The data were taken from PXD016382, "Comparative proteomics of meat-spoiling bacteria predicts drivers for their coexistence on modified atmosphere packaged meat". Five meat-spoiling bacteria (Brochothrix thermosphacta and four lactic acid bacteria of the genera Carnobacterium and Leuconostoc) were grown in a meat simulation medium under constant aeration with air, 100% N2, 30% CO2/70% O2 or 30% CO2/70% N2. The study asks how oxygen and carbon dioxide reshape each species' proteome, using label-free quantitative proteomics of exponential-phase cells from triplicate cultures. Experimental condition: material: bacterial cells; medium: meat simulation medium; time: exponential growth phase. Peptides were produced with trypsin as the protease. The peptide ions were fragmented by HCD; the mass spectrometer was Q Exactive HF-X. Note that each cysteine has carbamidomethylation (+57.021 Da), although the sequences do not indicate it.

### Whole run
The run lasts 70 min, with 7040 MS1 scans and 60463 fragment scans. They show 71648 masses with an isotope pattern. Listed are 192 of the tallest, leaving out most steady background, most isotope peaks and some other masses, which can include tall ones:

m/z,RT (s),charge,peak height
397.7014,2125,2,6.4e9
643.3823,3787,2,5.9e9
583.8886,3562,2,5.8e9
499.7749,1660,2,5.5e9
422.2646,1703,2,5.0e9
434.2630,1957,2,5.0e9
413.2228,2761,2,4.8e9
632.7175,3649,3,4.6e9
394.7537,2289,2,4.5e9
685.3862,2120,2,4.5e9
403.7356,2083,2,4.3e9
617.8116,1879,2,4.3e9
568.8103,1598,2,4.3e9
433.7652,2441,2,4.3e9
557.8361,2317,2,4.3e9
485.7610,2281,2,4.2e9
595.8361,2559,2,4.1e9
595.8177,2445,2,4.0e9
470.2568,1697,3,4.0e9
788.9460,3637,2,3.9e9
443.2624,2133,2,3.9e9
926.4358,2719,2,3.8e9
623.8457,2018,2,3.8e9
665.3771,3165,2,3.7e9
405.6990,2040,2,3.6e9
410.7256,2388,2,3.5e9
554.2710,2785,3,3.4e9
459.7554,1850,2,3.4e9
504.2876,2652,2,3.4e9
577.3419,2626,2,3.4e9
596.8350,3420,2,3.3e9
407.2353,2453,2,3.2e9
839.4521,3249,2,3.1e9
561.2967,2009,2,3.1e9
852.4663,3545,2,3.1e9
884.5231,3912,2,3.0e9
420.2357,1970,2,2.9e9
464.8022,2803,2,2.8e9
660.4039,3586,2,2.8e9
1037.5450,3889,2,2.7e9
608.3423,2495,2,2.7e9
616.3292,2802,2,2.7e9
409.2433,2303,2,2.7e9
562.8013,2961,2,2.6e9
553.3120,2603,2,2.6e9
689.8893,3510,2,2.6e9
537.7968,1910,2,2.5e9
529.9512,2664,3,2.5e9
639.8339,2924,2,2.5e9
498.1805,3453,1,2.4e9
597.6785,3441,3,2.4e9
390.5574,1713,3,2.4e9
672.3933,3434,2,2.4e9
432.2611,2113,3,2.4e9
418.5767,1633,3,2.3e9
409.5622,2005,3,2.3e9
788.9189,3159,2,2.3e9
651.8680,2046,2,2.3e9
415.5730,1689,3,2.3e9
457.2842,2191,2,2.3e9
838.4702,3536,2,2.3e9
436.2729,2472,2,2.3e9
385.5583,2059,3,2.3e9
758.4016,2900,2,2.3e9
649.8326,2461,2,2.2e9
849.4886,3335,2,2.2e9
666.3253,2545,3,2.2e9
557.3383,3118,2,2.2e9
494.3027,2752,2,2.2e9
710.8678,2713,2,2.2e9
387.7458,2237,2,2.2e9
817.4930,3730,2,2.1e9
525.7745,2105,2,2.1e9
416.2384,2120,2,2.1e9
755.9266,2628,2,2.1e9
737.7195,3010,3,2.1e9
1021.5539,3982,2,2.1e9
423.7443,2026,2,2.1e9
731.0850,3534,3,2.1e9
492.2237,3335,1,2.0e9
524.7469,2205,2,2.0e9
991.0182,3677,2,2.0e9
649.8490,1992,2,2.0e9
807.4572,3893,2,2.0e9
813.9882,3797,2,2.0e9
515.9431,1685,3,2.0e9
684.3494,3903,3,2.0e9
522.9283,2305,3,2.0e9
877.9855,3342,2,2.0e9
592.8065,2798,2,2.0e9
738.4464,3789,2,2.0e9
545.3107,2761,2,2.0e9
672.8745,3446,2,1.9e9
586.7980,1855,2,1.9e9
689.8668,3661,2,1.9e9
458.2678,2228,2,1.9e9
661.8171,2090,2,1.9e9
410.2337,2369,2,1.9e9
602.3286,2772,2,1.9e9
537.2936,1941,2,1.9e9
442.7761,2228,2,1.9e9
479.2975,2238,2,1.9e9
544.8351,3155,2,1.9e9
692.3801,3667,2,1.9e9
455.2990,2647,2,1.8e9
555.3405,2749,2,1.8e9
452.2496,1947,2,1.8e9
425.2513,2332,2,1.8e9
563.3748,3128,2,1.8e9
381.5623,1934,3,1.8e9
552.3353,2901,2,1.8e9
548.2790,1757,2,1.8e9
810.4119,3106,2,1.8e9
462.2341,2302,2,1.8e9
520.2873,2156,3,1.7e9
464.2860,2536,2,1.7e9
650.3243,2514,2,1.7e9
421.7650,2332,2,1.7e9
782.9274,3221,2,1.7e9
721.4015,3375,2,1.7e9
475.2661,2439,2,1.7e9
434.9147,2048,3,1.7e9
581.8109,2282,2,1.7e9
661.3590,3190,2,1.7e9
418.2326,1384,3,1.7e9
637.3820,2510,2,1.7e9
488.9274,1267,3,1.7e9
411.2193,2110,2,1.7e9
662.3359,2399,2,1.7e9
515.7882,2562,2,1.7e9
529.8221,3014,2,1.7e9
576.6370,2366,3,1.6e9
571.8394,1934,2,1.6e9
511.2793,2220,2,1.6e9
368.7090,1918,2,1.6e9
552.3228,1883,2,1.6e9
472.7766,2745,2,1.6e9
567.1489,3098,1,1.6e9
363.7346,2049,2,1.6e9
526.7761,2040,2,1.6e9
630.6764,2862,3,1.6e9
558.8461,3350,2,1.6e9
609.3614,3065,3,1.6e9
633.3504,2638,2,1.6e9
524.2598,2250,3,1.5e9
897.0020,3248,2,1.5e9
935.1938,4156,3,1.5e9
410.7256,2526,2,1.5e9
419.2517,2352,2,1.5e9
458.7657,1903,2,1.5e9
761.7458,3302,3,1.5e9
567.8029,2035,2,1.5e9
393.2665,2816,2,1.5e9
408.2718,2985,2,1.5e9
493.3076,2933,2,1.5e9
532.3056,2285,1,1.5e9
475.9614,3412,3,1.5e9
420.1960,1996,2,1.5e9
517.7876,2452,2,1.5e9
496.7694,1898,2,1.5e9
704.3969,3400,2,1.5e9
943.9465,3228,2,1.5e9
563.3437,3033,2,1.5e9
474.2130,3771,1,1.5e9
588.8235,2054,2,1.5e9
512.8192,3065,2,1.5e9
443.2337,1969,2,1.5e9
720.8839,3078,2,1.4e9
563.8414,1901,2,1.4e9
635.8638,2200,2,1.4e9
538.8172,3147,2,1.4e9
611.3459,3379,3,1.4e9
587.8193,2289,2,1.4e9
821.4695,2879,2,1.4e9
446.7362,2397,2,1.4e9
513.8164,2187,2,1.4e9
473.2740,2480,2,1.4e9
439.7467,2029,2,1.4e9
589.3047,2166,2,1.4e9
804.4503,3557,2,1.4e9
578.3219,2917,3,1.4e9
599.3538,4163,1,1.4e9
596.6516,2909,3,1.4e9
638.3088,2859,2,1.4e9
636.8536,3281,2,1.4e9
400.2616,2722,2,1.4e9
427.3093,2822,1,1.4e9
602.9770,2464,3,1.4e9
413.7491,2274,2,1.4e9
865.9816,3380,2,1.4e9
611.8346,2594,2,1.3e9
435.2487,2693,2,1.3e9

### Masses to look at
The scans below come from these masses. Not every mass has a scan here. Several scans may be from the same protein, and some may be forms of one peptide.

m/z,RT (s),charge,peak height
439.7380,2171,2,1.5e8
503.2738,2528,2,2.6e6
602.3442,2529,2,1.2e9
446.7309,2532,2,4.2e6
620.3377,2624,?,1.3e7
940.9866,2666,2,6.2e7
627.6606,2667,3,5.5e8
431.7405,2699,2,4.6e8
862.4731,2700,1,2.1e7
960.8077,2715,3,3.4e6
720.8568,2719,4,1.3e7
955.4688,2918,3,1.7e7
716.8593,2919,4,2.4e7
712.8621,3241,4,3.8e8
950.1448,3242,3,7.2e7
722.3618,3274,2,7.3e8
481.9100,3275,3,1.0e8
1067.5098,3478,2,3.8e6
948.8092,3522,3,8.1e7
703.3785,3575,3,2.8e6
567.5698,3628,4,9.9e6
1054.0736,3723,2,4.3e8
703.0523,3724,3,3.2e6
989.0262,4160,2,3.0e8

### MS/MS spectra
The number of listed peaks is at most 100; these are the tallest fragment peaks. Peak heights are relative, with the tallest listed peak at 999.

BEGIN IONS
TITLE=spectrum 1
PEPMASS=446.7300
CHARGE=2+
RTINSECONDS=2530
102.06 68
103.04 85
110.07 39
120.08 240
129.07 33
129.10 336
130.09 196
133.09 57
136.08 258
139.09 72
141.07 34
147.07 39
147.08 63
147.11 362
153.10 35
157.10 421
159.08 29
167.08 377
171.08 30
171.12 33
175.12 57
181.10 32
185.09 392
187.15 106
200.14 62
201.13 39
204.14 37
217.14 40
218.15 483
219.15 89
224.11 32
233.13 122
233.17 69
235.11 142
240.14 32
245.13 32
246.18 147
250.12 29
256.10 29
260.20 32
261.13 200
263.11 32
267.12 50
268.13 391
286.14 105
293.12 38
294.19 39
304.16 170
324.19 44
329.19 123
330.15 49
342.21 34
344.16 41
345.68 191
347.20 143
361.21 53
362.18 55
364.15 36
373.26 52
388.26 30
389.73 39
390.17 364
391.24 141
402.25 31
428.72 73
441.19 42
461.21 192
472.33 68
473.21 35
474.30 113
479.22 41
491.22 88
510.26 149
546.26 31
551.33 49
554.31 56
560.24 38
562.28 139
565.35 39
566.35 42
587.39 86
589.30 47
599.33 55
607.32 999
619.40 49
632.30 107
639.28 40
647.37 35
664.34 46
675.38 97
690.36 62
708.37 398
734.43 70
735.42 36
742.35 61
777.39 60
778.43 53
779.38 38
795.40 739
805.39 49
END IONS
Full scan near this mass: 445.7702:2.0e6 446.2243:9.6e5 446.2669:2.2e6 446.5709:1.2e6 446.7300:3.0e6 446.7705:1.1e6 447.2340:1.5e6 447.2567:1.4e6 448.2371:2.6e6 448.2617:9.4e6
Leading candidate: PSTPYEAK (high, 99%)
Fragment ions: 607.32 y5, 795.40 y7, 218.15 y2, 157.10 a2, 708.37 y6, 185.09 b2, 268.13 b3-18, 167.08 b2-18, 390.17 internal PYE, 147.11 y1, 129.10 y1-18, 136.08 Imm-Y, 261.13 internal PY, 130.09 y1-17, 461.21 internal PYEA, 345.68 y6-18(2+), 304.16 y5(2+), 510.26 y4, 347.20 y3, 329.19 y3-18, 233.13 internal PY-28, 286.14 b3, 491.22 internal TPYE, 102.06 Imm-E, 690.36 y6-18, 200.14 y2-18, 777.39 y7-18, 362.18 internal TPY, 589.30 y5-18, 344.16 internal TPY-18, 201.13 y2-17, 293.12 internal YE, 364.15 internal YEA, 546.26 b5

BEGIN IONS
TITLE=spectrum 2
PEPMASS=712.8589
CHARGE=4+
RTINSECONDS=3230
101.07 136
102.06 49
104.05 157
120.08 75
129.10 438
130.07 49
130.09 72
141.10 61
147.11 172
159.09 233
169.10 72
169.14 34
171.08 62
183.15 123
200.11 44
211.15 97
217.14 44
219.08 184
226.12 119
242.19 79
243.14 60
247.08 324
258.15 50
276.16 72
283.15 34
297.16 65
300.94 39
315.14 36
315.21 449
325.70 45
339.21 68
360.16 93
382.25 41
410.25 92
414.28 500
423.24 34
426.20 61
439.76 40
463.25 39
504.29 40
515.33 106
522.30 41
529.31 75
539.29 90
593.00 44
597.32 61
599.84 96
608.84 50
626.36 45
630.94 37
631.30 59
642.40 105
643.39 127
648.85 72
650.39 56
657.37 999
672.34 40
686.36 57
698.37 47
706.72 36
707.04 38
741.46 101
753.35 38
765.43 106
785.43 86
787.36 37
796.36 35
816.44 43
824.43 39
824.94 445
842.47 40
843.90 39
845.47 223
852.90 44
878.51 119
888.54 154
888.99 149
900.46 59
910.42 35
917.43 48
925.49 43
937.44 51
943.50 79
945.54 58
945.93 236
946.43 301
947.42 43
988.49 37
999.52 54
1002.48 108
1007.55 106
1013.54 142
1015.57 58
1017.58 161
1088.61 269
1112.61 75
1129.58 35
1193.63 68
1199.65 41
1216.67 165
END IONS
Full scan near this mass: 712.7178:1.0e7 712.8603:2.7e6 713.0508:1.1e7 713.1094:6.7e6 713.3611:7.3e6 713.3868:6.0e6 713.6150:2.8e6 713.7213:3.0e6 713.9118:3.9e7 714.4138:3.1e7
Leading candidate: APFGGGVHTPEMHADSLEGLMAQTPGLK (fairly high, 90%)
Fragment ions: 414.28 y4, 129.10 y1-18, 946.43 b19(2+)+i, 945.93 b19(2+), 845.47 y8, 147.11 y1, 104.05 Imm-M, 101.07 Imm-Q, 643.39 y6, 1002.48 b20(2+), 515.33 y5, 242.19 y2-18, 120.08 Imm-F, 169.10 b2, 130.09 y1-17, 141.10 a2, 1015.57 y10, 102.06 Imm-E, 917.43 b18(2+), 626.36 y6-17, 852.90 b17(2+), 843.90 b17-18(2+), 787.36 b16-18(2+), 796.36 b16(2+), 423.24 y8(2+)

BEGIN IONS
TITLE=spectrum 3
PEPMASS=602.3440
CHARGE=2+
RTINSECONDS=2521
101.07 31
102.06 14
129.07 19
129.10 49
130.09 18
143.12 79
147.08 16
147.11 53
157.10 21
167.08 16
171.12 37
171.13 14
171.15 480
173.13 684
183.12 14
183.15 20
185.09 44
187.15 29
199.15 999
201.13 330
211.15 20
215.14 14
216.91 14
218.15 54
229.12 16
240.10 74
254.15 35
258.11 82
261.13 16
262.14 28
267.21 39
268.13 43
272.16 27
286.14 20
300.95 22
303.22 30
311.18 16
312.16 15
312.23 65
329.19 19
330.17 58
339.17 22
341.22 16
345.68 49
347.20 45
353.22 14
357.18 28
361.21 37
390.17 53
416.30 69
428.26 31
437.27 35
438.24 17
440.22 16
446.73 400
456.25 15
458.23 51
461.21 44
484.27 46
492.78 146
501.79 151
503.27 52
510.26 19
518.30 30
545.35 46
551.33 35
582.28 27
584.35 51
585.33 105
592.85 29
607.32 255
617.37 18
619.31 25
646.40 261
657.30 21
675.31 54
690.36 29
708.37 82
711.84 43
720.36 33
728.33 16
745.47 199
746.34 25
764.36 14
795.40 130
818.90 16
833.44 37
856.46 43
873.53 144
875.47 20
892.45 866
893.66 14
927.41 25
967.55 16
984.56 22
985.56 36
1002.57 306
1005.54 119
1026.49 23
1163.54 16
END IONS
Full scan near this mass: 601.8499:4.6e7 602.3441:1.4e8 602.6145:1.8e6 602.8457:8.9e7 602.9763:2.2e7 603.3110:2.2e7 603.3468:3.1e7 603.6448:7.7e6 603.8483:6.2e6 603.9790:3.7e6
Relative to scan 1, this peptide measures about 311.23 Da heavier. The peaks in common include scan 1's y1, y2, y3, y4, y5, y6 and y7.
Leading candidate: VVIPSTPYEAK (high, 99%)
Fragment ions: 199.15 b2, 892.45 y8, 171.15 a2, 446.73 y8(2+), 201.13 y2-17, 607.32 y5, 795.40 y7, 1005.54 y9, 708.37 y6, 312.23 b3, 330.17 y3-17, 218.15 y2, 675.31 internal PSTPYE, 390.17 internal PYE, 147.11 y1, 503.27 y9(2+), 345.68 y6-18(2+), 129.10 y1-18, 347.20 y3, 185.09 internal PS, 461.21 internal PYEA, 268.13 internal PST-18, 690.36 y6-18, 157.10 internal PS-28, 183.15 internal IP-28, 211.15 internal IP, 286.14 internal PST, 329.19 y3-18, 510.26 y4, 130.09 y1-17, 261.13 internal PY, 167.08 internal PS-18, 102.06 Imm-E

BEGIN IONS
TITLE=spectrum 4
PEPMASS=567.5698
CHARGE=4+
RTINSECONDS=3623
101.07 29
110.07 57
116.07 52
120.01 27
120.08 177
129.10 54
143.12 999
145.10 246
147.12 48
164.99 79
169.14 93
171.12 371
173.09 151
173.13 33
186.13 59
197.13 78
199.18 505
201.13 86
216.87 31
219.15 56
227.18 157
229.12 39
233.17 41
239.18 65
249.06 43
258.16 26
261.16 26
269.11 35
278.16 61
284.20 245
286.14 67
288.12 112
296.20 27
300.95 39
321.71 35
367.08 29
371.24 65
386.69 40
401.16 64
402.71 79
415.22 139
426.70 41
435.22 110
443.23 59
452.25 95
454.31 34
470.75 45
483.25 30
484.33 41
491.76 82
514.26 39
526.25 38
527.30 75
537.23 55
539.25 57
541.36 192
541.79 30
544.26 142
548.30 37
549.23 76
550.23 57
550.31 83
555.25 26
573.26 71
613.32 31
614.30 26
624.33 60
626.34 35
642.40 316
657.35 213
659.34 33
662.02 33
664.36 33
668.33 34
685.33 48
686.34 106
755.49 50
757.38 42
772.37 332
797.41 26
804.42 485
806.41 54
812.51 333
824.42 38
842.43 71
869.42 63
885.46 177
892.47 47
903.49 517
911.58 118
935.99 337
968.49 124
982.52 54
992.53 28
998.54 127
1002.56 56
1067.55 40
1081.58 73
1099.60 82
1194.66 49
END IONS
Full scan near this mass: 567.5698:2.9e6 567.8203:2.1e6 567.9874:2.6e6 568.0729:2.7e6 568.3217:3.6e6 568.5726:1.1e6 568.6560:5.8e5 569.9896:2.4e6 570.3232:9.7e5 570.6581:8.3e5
Leading candidate: GLLISAIRDNDPVVFLEHMK (high, 99%)
Fragment ions: 143.12 a2, 903.49 y7, 199.18 internal LL-28, 804.42 y6, 171.12 b2, 935.99 y16(2+), 284.20 b3, 657.35 y5, 120.08 Imm-F, 227.18 internal LL, 544.26 y4, 415.22 y3, 452.25 y7(2+), 169.14 internal PV-28, 201.13 internal IS, 550.31 y9(2+), 1099.60 y9, 402.71 y6(2+), 197.13 internal PV, 278.16 y2, 624.33 y16(3+), 110.07 Imm-H, 1002.56 y8, 129.10 y1-18, 147.12 y1, 892.47 y15(2+), 233.17 internal FL-28, 526.25 y4-18, 269.11 internal HM, 662.02 y17(3+), 173.13 internal IS-28, 541.79 y9-17(2+), 992.53 y17(2+), 296.20 internal PVV, 261.16 internal FL

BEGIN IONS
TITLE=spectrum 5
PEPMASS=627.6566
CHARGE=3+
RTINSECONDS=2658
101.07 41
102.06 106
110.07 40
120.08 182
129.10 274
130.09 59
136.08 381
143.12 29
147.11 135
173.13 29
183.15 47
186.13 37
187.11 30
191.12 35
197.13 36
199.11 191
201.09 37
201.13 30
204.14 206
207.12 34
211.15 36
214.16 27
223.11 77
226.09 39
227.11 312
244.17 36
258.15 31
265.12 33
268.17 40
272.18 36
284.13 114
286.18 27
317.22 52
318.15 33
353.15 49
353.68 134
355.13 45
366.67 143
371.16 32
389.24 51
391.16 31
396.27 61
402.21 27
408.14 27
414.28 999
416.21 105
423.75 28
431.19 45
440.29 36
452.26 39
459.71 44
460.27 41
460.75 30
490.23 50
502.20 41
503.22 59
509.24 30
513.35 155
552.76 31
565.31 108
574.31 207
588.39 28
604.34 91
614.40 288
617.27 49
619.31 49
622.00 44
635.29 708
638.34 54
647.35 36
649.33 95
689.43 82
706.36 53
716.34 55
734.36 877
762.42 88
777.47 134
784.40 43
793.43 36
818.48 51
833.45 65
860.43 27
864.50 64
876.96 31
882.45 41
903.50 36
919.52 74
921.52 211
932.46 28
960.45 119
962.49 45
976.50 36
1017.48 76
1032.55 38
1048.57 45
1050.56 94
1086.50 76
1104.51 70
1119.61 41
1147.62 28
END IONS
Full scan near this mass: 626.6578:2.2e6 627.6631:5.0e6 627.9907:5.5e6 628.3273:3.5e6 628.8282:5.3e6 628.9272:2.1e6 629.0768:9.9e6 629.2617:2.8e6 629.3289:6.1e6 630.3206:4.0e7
Leading candidate: SFREDVPEGSYTVPLGK (fairly high, 90%)
Fragment ions: 414.28 y4, 734.36 b6, 635.29 b5, 136.08 Imm-Y, 227.11 internal PE, 614.40 y6, 129.10 y1-18, 921.52 y9, 574.31 y11(2+), 204.14 y2, 199.11 internal PE-28, 120.08 Imm-F, 513.35 y5, 147.11 y1, 777.47 y7, 960.45 b8, 284.13 internal PEG, 565.31 y11-18(2+), 102.06 Imm-E, 416.21 b7(2+), 1050.56 y10, 1017.48 b9, 1086.50 b10-18, 1104.51 b10, 864.50 y8, 396.27 y4-18, 130.09 y1-17, 706.36 a6, 317.22 y3, 183.15 internal PL-28, 268.17 internal PLG, 452.26 y9-18(2+), 1032.55 y10-18, 186.13 y2-18, 211.15 internal PL, 903.50 y9-18, 197.13 internal VP, 207.12 a2, 265.12 internal YT, 318.15 b5(2+), 552.76 b10(2+), 201.13 internal TV, 509.24 b9(2+), 187.11 y2-17, 173.13 internal TV-28, 1147.62 y11, 423.75 y8-18(2+), 932.46 a8

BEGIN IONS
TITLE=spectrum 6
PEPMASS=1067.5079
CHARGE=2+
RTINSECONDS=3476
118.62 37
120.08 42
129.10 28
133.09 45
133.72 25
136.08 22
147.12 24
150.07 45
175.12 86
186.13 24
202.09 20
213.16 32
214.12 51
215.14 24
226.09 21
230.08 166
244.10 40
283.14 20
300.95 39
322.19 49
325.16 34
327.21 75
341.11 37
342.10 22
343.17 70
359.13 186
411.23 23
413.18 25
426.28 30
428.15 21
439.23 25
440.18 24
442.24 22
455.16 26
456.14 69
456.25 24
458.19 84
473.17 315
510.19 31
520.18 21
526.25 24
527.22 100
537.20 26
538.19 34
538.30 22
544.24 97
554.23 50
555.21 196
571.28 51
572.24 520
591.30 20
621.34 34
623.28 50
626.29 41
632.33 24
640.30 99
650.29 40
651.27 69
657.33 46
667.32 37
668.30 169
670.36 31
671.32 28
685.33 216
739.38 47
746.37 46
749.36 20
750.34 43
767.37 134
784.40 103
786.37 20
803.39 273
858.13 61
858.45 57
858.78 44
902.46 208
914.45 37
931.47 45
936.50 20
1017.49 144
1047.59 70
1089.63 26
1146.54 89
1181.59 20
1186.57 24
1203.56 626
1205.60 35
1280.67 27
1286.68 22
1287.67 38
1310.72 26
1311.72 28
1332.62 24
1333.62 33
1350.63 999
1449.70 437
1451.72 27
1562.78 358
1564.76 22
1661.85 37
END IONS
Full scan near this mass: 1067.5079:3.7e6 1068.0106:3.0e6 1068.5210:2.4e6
Leading candidate: NDENVLVFGEDVGNN[Ammonia-loss]GGVFR (low, 45%) / NDENVLVFGEDVGN[Ammonia-loss]NGGVFR (very low, 25%) / something else (very low, 30%)
Fragment ions (first sequence): 1350.63 y13, 1203.56 y12, 572.24 b5, 1449.70 y14, 1562.78 y15, 473.17 b4, 803.39 y8, 685.33 b6, 902.46 y9, 555.21 b5-17, 359.13 b3, 668.30 b6-17, 230.08 b2, 1017.49 y10, 767.37 b7-17, 784.40 b7, 544.24 a5, 1146.54 y11, 175.12 y1, 458.19 internal DENV, 327.21 internal NVL, 343.17 internal ENV, 456.14 b4-17, 214.12 internal NV, 554.23 b5-18, 322.19 y2, 657.33 a6, 746.37 y7, 931.47 b8, 120.08 Imm-F, 244.10 internal EN, 1661.85 y16, 667.32 b6-18, 341.11 b3-18, 325.16 internal ENV-18, 1333.62 y13-18+i, 213.16 internal VL, 426.28 internal NVLV, 455.16 b4-18, 186.13 internal NV-28, 632.33 y6, 456.25 internal ENVL, 1332.62 y13-18, 342.10 b3-17, 226.09 internal EN-18, 202.09 a2

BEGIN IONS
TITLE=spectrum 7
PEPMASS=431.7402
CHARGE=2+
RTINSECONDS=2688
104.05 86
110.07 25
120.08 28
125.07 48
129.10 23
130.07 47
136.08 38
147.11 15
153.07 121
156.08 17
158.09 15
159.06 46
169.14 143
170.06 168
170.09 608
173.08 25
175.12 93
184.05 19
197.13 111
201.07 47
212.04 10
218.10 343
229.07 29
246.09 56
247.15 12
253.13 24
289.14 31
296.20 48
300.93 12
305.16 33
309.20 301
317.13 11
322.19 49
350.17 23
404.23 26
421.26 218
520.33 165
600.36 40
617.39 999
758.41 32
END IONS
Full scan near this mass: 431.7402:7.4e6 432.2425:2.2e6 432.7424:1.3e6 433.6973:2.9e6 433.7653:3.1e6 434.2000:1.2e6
Leading candidate: NMPVVFR (high, 99%)
Fragment ions: 617.39 y5, 218.10 a2, 309.20 y5(2+), 421.26 y3, 520.33 y4, 169.14 internal PV-28, 197.13 internal PV, 175.12 y1, 104.05 Imm-M, 246.09 b2, 322.19 y2, 296.20 internal PVV, 600.36 y5-17, 305.16 y2-17, 229.07 b2-17, 120.08 Imm-F, 404.23 y3-17, 158.09 y1-17, 247.15 internal VF

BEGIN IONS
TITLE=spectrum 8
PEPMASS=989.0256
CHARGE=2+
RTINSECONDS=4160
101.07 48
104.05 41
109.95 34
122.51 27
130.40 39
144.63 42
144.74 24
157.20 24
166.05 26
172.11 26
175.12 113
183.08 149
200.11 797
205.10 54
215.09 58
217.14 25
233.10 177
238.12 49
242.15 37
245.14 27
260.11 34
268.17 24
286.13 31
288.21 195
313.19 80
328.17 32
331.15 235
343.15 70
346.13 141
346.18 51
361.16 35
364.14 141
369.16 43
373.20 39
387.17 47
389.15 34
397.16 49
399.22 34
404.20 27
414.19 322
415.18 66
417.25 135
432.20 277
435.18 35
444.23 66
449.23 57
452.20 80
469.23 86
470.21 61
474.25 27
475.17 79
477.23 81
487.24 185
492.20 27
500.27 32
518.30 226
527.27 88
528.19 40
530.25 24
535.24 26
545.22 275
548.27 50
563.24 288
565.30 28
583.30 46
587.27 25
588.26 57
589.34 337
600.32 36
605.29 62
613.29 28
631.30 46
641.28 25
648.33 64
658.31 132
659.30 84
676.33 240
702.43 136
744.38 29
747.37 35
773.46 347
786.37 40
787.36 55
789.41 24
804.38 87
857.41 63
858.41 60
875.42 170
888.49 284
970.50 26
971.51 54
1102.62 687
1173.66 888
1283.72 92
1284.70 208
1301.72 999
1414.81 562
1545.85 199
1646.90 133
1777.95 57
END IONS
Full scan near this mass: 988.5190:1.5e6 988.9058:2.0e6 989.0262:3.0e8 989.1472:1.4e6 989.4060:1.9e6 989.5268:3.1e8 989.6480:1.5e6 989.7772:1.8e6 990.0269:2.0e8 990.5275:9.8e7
Leading candidate: AQMTMIQAITDALATELR (high, 99%)
Fragment ions: 1301.72 y12, 1173.66 y11, 200.11 b2, 1102.62 y10, 1414.81 y13, 773.46 y7, 589.34 y5, 414.19 b4-18, 563.24 b5, 888.49 y8, 432.20 b4, 676.33 b6, 331.15 b3, 518.30 y4, 1284.70 y12-17, 1545.85 y14, 288.21 y2, 233.10 internal MT, 875.42 b8, 183.08 b2-17, 346.13 internal MTM-18, 364.14 internal MTM, 702.43 y6, 417.25 y3, 1646.90 y15, 658.31 b6-18, 175.12 y1, 1283.72 y12-18, 804.38 b7, 659.30 b6-17, 477.23 internal MTMI, 313.19 internal IQA, 343.15 internal QMT-18, 444.23 internal MIQA, 648.33 a6, 857.41 b8-18, 215.09 internal MT-18, 1777.95 y16, 787.36 b7-17, 205.10 internal MT-28, 346.18 internal TMI, 101.07 Imm-Q, 104.05 Imm-M, 786.37 b7-18, 373.20 internal MIQ, 242.15 internal IQ, 361.16 internal QMT, 260.11 internal QM, 492.20 internal QMTM, 404.20 a4, 245.14 internal MI, 970.50 b9-18, 172.11 a2, 535.24 a5, 217.14 internal MI-28

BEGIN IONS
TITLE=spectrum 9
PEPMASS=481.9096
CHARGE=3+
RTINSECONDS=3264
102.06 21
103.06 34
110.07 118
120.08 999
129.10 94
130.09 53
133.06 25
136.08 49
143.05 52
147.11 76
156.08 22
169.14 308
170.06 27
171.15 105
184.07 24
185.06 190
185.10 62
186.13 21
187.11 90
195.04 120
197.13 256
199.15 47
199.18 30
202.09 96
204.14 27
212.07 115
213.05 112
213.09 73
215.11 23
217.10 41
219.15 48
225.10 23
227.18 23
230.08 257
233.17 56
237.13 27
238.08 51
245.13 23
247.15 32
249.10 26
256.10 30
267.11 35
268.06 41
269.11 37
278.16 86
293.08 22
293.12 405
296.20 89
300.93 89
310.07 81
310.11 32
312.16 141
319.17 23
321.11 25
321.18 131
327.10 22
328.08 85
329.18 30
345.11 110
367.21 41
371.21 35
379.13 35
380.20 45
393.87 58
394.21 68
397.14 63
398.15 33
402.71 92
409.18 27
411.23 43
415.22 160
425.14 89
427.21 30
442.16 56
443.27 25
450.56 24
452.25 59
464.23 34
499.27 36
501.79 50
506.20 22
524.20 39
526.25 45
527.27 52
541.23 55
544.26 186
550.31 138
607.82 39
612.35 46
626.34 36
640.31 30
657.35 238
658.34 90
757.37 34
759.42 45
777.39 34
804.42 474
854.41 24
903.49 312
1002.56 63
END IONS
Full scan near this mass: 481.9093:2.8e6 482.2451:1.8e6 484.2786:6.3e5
Relative to scan 4, this peptide measures about 823.54 Da lighter. The peaks in common include that scan's y4, y5, y6, y6(2+), y7, y7(2+), y8 and y9(2+).
Leading candidate: DNDPVVFLEHMK (high, 99%)
Fragment ions: 120.08 Imm-F, 804.42 y6, 903.49 y7, 169.14 internal PV-28, 230.08 b2, 197.13 internal PV, 657.35 y5, 544.26 y4, 415.22 y3, 312.16 internal DPV, 550.31 y9(2+), 110.07 Imm-H, 212.07 b2-18, 213.05 b2-17, 345.11 b3, 171.15 internal VV-28, 202.09 a2, 129.10 y1-18, 402.71 y6(2+), 296.20 internal PVV, 425.14 b4-17, 278.16 y2, 328.08 b3-17, 147.11 y1, 213.09 internal DP, 1002.56 y8, 185.10 internal DP-28, 452.25 y7(2+), 442.16 b4, 541.23 b5, 130.09 y1-17, 527.27 internal FLEH, 501.79 y8(2+), 219.15 internal VF-28, 199.15 internal VV, 526.25 y4-18, 380.20 internal LEH, 411.23 internal DPVV, 367.21 y9(3+), 607.82 y10(2+), 524.20 b5-17, 269.11 internal HM, 267.11 internal EH, 398.15 internal EHM, 247.15 internal VF, 640.31 b6, 329.18 y5(2+), 249.10 internal EH-18, 443.27 internal PVVF, 327.10 b3-18, 102.06 Imm-E

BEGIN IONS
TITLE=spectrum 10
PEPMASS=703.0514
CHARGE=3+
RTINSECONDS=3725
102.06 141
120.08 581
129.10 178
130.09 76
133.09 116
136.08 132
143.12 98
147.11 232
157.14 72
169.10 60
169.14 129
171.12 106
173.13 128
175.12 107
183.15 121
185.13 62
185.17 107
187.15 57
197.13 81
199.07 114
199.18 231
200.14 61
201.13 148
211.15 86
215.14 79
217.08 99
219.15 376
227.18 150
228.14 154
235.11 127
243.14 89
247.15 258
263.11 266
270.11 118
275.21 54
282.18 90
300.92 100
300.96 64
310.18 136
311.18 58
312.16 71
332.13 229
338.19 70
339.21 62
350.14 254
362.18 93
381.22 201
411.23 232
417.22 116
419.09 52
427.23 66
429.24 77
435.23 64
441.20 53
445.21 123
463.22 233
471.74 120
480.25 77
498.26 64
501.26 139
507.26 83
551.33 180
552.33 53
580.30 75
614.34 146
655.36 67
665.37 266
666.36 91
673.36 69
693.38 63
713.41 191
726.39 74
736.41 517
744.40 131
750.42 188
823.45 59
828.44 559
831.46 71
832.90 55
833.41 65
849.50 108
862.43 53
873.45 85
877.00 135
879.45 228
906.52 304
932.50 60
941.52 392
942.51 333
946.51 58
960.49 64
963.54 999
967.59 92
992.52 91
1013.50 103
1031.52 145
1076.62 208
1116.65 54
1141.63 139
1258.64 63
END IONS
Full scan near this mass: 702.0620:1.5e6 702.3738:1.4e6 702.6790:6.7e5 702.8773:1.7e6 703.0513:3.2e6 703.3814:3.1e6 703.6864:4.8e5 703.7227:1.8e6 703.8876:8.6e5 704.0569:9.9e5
Leading candidate: VFDTPLAESAIGGLANGLAYK (high, 99%)
Fragment ions: 963.54 y10, 120.08 Imm-F, 736.41 y7, 219.15 a2, 906.52 y9, 665.37 y6, 247.15 b2, 463.22 b4, 147.11 y1, 411.23 internal PLAE, 1076.62 y11, 381.22 y3, 551.33 y5, 129.10 y1-18, 228.14 internal IGG, 1031.52 b10, 102.06 Imm-E, 310.18 y2, 136.08 Imm-Y, 744.40 b7, 445.21 b4-18, 849.50 y8, 1013.50 b10-18, 362.18 b3, 282.18 internal PLA, 873.45 b8, 130.09 y1-17, 726.39 b7-18, 673.36 b6, 427.23 internal DTPL, 435.23 a4, 960.49 b9, 498.26 internal PLAES, 1258.64 b13, 946.51 y10-17

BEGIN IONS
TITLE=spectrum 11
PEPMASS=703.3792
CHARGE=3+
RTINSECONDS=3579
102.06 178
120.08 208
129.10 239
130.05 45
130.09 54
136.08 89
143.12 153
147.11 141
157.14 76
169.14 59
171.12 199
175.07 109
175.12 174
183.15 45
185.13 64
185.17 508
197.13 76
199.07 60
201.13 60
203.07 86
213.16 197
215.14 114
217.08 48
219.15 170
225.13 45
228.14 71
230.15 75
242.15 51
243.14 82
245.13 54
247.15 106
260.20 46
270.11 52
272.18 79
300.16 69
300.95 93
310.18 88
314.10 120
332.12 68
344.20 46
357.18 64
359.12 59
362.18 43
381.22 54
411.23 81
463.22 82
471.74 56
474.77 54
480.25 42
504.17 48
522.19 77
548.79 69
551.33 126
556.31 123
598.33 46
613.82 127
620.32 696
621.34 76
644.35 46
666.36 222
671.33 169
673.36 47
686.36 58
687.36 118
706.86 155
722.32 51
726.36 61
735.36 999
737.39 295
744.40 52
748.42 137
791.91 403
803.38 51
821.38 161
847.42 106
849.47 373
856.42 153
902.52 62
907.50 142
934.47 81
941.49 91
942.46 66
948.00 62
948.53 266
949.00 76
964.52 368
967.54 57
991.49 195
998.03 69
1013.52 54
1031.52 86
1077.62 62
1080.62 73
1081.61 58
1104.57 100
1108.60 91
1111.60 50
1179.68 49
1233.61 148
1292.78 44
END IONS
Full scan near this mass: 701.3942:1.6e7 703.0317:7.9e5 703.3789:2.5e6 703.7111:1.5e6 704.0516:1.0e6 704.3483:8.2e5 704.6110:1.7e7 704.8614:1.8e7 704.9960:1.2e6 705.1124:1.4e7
Against scan 10, this peptide measures about 0.98 Da heavier. Shared peaks include that scan's b4, b6, b7, b10, y1, y2, y3 and y5. Moved by the same mass: that scan's y6 to 666.36, y7 to 737.39, y9 to 907.50, y10 to 964.52, y11 to 1077.62.
Leading candidate: VFDTPLAESAIGGLAN[Deamidated]GLAYK (high, 99%)
Fragment ions: 964.52 y10, 737.39 y7, 129.10 y1-18, 666.36 y6, 120.08 Imm-F, 102.06 Imm-E, 219.15 a2, 907.50 y9, 147.11 y1, 551.33 y5, 247.15 b2, 136.08 Imm-Y, 310.18 y2, 1031.52 b10, 463.22 b4, 942.46 b9-18, 1077.62 y11, 1013.52 b10-18, 130.09 y1-17, 381.22 y3, 744.40 b7, 673.36 b6, 362.18 b3

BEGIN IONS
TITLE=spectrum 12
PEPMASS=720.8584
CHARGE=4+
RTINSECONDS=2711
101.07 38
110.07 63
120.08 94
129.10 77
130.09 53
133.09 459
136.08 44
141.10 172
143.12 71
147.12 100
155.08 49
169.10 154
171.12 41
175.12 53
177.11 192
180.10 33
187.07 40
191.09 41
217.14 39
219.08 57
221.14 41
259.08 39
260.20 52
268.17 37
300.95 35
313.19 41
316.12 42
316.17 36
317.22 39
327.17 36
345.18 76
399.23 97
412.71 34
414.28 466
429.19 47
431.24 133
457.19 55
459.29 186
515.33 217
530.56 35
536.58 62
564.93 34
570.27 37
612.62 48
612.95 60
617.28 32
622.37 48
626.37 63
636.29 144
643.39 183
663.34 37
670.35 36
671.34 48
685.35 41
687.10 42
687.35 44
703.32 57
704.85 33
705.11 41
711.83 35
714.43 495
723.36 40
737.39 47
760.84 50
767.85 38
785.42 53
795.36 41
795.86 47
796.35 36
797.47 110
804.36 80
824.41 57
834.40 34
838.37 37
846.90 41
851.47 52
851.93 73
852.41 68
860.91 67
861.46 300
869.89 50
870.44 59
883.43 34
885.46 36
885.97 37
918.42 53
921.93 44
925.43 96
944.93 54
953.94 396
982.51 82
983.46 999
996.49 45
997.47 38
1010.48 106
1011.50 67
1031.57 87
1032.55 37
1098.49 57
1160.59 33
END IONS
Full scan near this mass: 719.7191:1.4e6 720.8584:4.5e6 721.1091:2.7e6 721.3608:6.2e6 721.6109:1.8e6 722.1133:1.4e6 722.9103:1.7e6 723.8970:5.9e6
Against scan 2, the neutral mass is about 32.00 Da heavier. Recurring here: scan 2's b2, y1, y4, y5 and y6.
Leading candidate: APFGGGVHTPEM[Oxidation]HADSLEGLM[Oxidation]AQTPGLK (high, 99%)
Fragment ions: 714.43 y7, 414.28 y4, 953.94 b19(2+), 861.46 y8, 515.33 y5, 643.39 y6, 141.10 a2, 169.10 b2, 636.29 b19(3+), 431.24 y8(2+), 797.47 y8-64, 1010.48 b20(2+), 147.12 y1, 399.23 y8-64(2+), 925.43 b18(2+), 120.08 Imm-F, 1031.57 y10, 804.36 b16(2+), 129.10 y1-18, 143.12 internal GL-28, 860.91 b17(2+), 110.07 Imm-H, 626.37 y6-17, 536.58 b16(3+), 824.41 b9, 703.32 b14(2+), 219.08 internal M[Oxidation]A, 944.93 b19-18(2+), 130.09 y1-17, 260.20 y2, 760.84 b15(2+), 155.08 internal PG, 795.86 b16-18(2+)+i, 171.12 internal GL, 191.09 internal M[Oxidation]A-28, 313.19 y6-18(2+), 795.36 b16-18(2+), 723.36 b8, 187.07 internal AD, 317.22 y3, 101.07 Imm-Q, 268.17 internal PGL, 316.17 b3, 412.71 b9(2+)

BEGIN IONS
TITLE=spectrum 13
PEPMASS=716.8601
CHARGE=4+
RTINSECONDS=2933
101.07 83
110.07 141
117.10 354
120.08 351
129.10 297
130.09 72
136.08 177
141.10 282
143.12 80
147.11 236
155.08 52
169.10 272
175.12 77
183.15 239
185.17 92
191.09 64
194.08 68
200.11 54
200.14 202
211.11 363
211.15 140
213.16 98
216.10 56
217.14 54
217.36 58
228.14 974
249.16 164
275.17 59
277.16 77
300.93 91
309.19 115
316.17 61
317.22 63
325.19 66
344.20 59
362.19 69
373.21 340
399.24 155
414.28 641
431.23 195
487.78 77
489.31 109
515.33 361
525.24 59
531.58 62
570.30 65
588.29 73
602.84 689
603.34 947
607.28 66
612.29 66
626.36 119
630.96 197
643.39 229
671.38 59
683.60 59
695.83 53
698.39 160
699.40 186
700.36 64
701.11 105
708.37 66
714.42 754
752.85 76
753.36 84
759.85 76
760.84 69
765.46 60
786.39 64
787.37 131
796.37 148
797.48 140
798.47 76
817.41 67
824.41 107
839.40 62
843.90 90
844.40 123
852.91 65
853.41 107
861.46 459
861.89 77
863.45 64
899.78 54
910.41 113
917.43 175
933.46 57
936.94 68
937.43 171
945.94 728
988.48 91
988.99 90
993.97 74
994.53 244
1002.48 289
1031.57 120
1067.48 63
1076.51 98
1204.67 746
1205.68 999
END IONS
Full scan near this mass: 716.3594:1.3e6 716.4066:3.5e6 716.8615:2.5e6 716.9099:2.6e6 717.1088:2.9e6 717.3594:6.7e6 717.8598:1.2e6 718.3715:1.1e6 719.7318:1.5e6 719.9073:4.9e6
Relative to scan 12, the neutral mass is about 15.99 Da lighter. The peaks in common include that scan's y3, y4, y5, y6, y7, y8, y8(2+) and y10. Moved by the same mass, divided by the ion's charge: that scan's b15(2+) to 752.85, b16(2+) to 796.37, b17(2+) to 852.91, b18(2+) to 917.43, b19(2+) to 945.94.
Leading candidate: APFGGGVHTPEMHADSLEGLM[Oxidation]AQTPGLK (high, 99%)
Fragment ions: 714.42 y7, 945.94 b19(2+), 414.28 y4, 861.46 y8, 515.33 y5, 120.08 Imm-F, 129.10 y1-18, 1002.48 b20(2+), 141.10 a2, 169.10 b2, 147.11 y1, 643.39 y6, 630.96 b19(3+), 431.23 y8(2+), 917.43 b18(2+), 249.16 y5-18(2+), 399.24 y8-64(2+), 796.37 b16(2+), 110.07 Imm-H, 787.37 b16-18(2+), 844.40 b17-18(2+)+i, 1031.57 y10, 626.36 y6-17, 853.41 b17(2+)+i, 824.41 b9, 843.90 b17-18(2+), 101.07 Imm-Q, 487.78 y9(2+), 752.85 b15(2+), 130.09 y1-17, 362.19 b8(2+), 936.94 b19-18(2+), 852.91 b17(2+), 317.22 y3, 316.17 b3

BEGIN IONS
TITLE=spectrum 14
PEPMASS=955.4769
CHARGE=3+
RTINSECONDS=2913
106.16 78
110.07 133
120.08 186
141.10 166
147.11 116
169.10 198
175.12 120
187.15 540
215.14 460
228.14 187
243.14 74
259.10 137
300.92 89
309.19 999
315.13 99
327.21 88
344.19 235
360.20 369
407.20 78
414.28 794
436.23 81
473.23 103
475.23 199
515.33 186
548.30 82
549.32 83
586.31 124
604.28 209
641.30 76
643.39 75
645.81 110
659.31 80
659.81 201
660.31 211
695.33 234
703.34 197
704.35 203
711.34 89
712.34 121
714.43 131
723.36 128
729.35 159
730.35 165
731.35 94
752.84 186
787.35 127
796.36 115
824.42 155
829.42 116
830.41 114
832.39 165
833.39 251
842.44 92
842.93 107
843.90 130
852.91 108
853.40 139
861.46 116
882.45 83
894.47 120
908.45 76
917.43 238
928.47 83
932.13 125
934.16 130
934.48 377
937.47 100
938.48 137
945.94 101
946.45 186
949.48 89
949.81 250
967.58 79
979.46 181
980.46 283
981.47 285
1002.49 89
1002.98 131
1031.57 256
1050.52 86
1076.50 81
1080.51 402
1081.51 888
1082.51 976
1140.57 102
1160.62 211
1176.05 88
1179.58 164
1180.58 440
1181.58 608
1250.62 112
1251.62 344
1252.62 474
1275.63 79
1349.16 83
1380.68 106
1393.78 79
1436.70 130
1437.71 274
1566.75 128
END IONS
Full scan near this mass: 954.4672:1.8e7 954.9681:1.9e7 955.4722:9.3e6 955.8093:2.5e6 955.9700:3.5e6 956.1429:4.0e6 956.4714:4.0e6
The same neutral mass as scan 13, at another charge and at about the same time. The peaks in common include that scan's b19(2+), b20(2+), y1, y4, y5, y6, y8 and y10.
Leading candidate: APFGGGVHTPEMHADSLEGLM[Oxidation]AQTPGLK (high, 99%)
Fragment ions: 414.28 y4, 1180.58 y22-18(2+), 1031.57 y10, 949.81 precursor-17(3+), 917.43 b18(2+), 695.33 b14(2+), 660.31 b13(2+)+i, 1160.62 y11, 659.81 b13(2+), 169.10 b2, 515.33 y5, 120.08 Imm-F, 752.84 b15(2+), 946.45 b19(2+)+i, 141.10 a2, 824.42 b9, 853.40 b17(2+)+i, 110.07 Imm-H, 1002.98 b20(2+)+i, 843.90 b17-18(2+), 723.36 b8, 787.35 b16-18(2+), 586.31 b7, 861.46 y8, 147.11 y1, 796.36 b16(2+), 852.91 b17(2+), 945.94 b19(2+), 842.44 y16(2+), 949.48 precursor-18(3+), 1002.49 b20(2+), 1050.52 b11, 643.39 y6
Looks chimeric with: TLEEGQAVTFEVEDGQR [z=2] - 175.12 y1, 215.14 b2, 344.19 b3, 360.20 y3, 473.23 b4, 475.23 y4, 604.28 y5, 703.34 y6, 729.35 b7, 832.39 y7, 979.46 y8, 1080.51 y9, 1179.58 y10, 1250.62 y11

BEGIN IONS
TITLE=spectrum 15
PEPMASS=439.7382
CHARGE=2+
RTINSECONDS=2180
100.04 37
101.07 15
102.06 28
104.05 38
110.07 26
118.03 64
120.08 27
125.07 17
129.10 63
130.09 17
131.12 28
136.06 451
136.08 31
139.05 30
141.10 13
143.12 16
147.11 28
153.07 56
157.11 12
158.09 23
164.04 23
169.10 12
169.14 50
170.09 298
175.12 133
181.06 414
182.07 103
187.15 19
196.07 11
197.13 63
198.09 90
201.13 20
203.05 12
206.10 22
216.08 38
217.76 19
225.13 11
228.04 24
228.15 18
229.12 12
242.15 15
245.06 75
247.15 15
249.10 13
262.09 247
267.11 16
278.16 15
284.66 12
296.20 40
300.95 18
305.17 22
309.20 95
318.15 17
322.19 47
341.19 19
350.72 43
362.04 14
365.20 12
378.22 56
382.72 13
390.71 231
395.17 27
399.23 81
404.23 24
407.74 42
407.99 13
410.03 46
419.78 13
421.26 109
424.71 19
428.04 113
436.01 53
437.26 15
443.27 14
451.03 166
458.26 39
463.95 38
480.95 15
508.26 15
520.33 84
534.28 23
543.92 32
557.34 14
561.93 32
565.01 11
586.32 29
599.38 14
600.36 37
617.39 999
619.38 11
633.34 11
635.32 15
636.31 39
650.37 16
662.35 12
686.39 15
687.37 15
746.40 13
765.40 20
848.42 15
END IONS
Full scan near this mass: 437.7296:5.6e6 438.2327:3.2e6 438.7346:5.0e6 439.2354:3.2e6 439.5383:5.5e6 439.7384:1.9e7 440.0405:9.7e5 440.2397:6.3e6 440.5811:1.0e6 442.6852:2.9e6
Relative to scan 7, this peptide measures about 16.00 Da heavier. The peaks in common include scan 7's y1, y2, y3, y4, y5 and y5(2+). Shifted by that mass: scan 7's b2 to 262.09.
Leading candidate: NM[Oxidation]PVVFR (high, 99%)
Fragment ions: 617.39 y5, 262.09 b2, 175.12 y1, 421.26 y3, 309.20 y5(2+), 198.09 b2-64, 520.33 y4, 245.06 b2-17, 322.19 y2, 350.72 y6-64(2+), 407.74 precursor-64(2+), 296.20 internal PVV, 104.05 Imm-M, 600.36 y5-17, 120.08 Imm-F, 404.23 y3-17, 158.09 y1-17, 305.17 y2-17, 443.27 internal PVVF, 382.72 y6(2+), 157.11 y1-18

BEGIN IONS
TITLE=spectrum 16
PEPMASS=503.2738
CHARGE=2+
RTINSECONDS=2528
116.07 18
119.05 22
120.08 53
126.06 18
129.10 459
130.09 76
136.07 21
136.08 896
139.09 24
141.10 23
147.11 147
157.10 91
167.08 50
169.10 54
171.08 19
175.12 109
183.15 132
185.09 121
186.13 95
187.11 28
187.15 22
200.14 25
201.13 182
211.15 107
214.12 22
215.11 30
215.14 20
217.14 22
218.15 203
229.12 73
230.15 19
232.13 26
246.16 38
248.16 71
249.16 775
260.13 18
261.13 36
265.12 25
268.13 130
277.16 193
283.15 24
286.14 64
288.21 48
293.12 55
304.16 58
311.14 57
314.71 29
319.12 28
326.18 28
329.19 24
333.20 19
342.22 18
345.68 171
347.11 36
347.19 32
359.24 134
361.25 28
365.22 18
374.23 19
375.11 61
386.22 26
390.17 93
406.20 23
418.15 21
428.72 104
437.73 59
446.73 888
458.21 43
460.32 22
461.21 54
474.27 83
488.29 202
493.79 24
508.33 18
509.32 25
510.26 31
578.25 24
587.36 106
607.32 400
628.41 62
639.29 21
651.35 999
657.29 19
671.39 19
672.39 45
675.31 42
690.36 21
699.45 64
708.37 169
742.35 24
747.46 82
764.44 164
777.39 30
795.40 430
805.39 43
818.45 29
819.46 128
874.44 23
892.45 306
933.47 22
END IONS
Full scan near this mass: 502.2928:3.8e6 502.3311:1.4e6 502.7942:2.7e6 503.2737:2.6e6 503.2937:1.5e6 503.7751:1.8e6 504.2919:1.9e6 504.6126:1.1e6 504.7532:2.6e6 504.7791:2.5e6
Compared with scan 1, the neutral mass is about 113.09 Da heavier. Recurring here: that scan's y1, y2, y3, y4, y5, y5(2+), y6 and y7.
Leading candidate: IPSTPYEAK (high, 99%)
Fragment ions: 136.08 Imm-Y, 446.73 y8(2+), 129.10 y1-18, 795.40 y7, 607.32 y5, 892.45 y8, 218.15 y2, 201.13 y2-17, 345.68 y6-18(2+), 708.37 y6, 147.11 y1, 183.15 a2, 268.13 internal PST-18, 185.09 internal PS, 211.15 b2, 390.17 internal PYE, 157.10 internal PS-28, 130.09 y1-17, 286.14 internal PST, 437.73 y8-18(2+), 304.16 y5(2+), 293.12 internal YE, 461.21 internal PYEA, 167.08 internal PS-18, 675.31 internal PSTPYE, 261.13 internal PY, 347.19 y3, 510.26 y4, 777.39 y7-18, 200.14 y2-18, 265.12 internal YE-28, 329.19 y3-18, 874.44 y8-18, 690.36 y6-18

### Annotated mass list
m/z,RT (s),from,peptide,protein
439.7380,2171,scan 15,NM[Oxidation]PVVFR,pdhB
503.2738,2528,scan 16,IPSTPYEAK,pdhB
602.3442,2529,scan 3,VVIPSTPYEAK,pdhB
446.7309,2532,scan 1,PSTPYEAK,pdhB
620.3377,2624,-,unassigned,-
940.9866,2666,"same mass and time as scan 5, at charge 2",SFREDVPEGSYTVPLGK,pdhB
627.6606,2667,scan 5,SFREDVPEGSYTVPLGK,pdhB
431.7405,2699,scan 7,NMPVVFR,pdhB
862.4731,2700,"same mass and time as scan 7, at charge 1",NMPVVFR,pdhB
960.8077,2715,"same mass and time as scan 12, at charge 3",APFGGGVHTPEM[Oxidation]HADSLEGLM[Oxidation]AQTPGLK,pdhB
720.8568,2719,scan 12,APFGGGVHTPEM[Oxidation]HADSLEGLM[Oxidation]AQTPGLK,pdhB
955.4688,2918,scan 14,APFGGGVHTPEMHADSLEGLM[Oxidation]AQTPGLK,pdhB
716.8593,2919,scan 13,APFGGGVHTPEMHADSLEGLM[Oxidation]AQTPGLK,pdhB
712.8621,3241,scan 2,APFGGGVHTPEMHADSLEGLMAQTPGLK,pdhB
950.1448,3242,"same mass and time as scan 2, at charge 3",APFGGGVHTPEMHADSLEGLMAQTPGLK,pdhB
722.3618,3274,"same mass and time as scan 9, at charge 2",DNDPVVFLEHMK,pdhB
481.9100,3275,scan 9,DNDPVVFLEHMK,pdhB
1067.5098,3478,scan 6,NDENVLVFGEDVGNN[Ammonia-loss]GGVFR (only a guess),"pdhB, if the peptide is right"
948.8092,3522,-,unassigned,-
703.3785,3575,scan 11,VFDTPLAESAIGGLAN[Deamidated]GLAYK,pdhB
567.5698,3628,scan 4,GLLISAIRDNDPVVFLEHMK,pdhB
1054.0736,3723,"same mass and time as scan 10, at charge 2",VFDTPLAESAIGGLANGLAYK,pdhB
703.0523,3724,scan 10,VFDTPLAESAIGGLANGLAYK,pdhB
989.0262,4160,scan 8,AQMTMIQAITDALATELR,pdhB

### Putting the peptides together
- Scans 1, 2, 3, 4, 5, 7, 8, 9, 10, 11, 12, 13, 14, 15 and 16: 10 peptides of Alpha-ketoacid dehydrogenase subunit beta (pdhB, A0A1D2LSI4). These scans cover residues 2-19, 53-73, 110-175 and 179-195 of its 325 residues. Scan 6 may belong here too.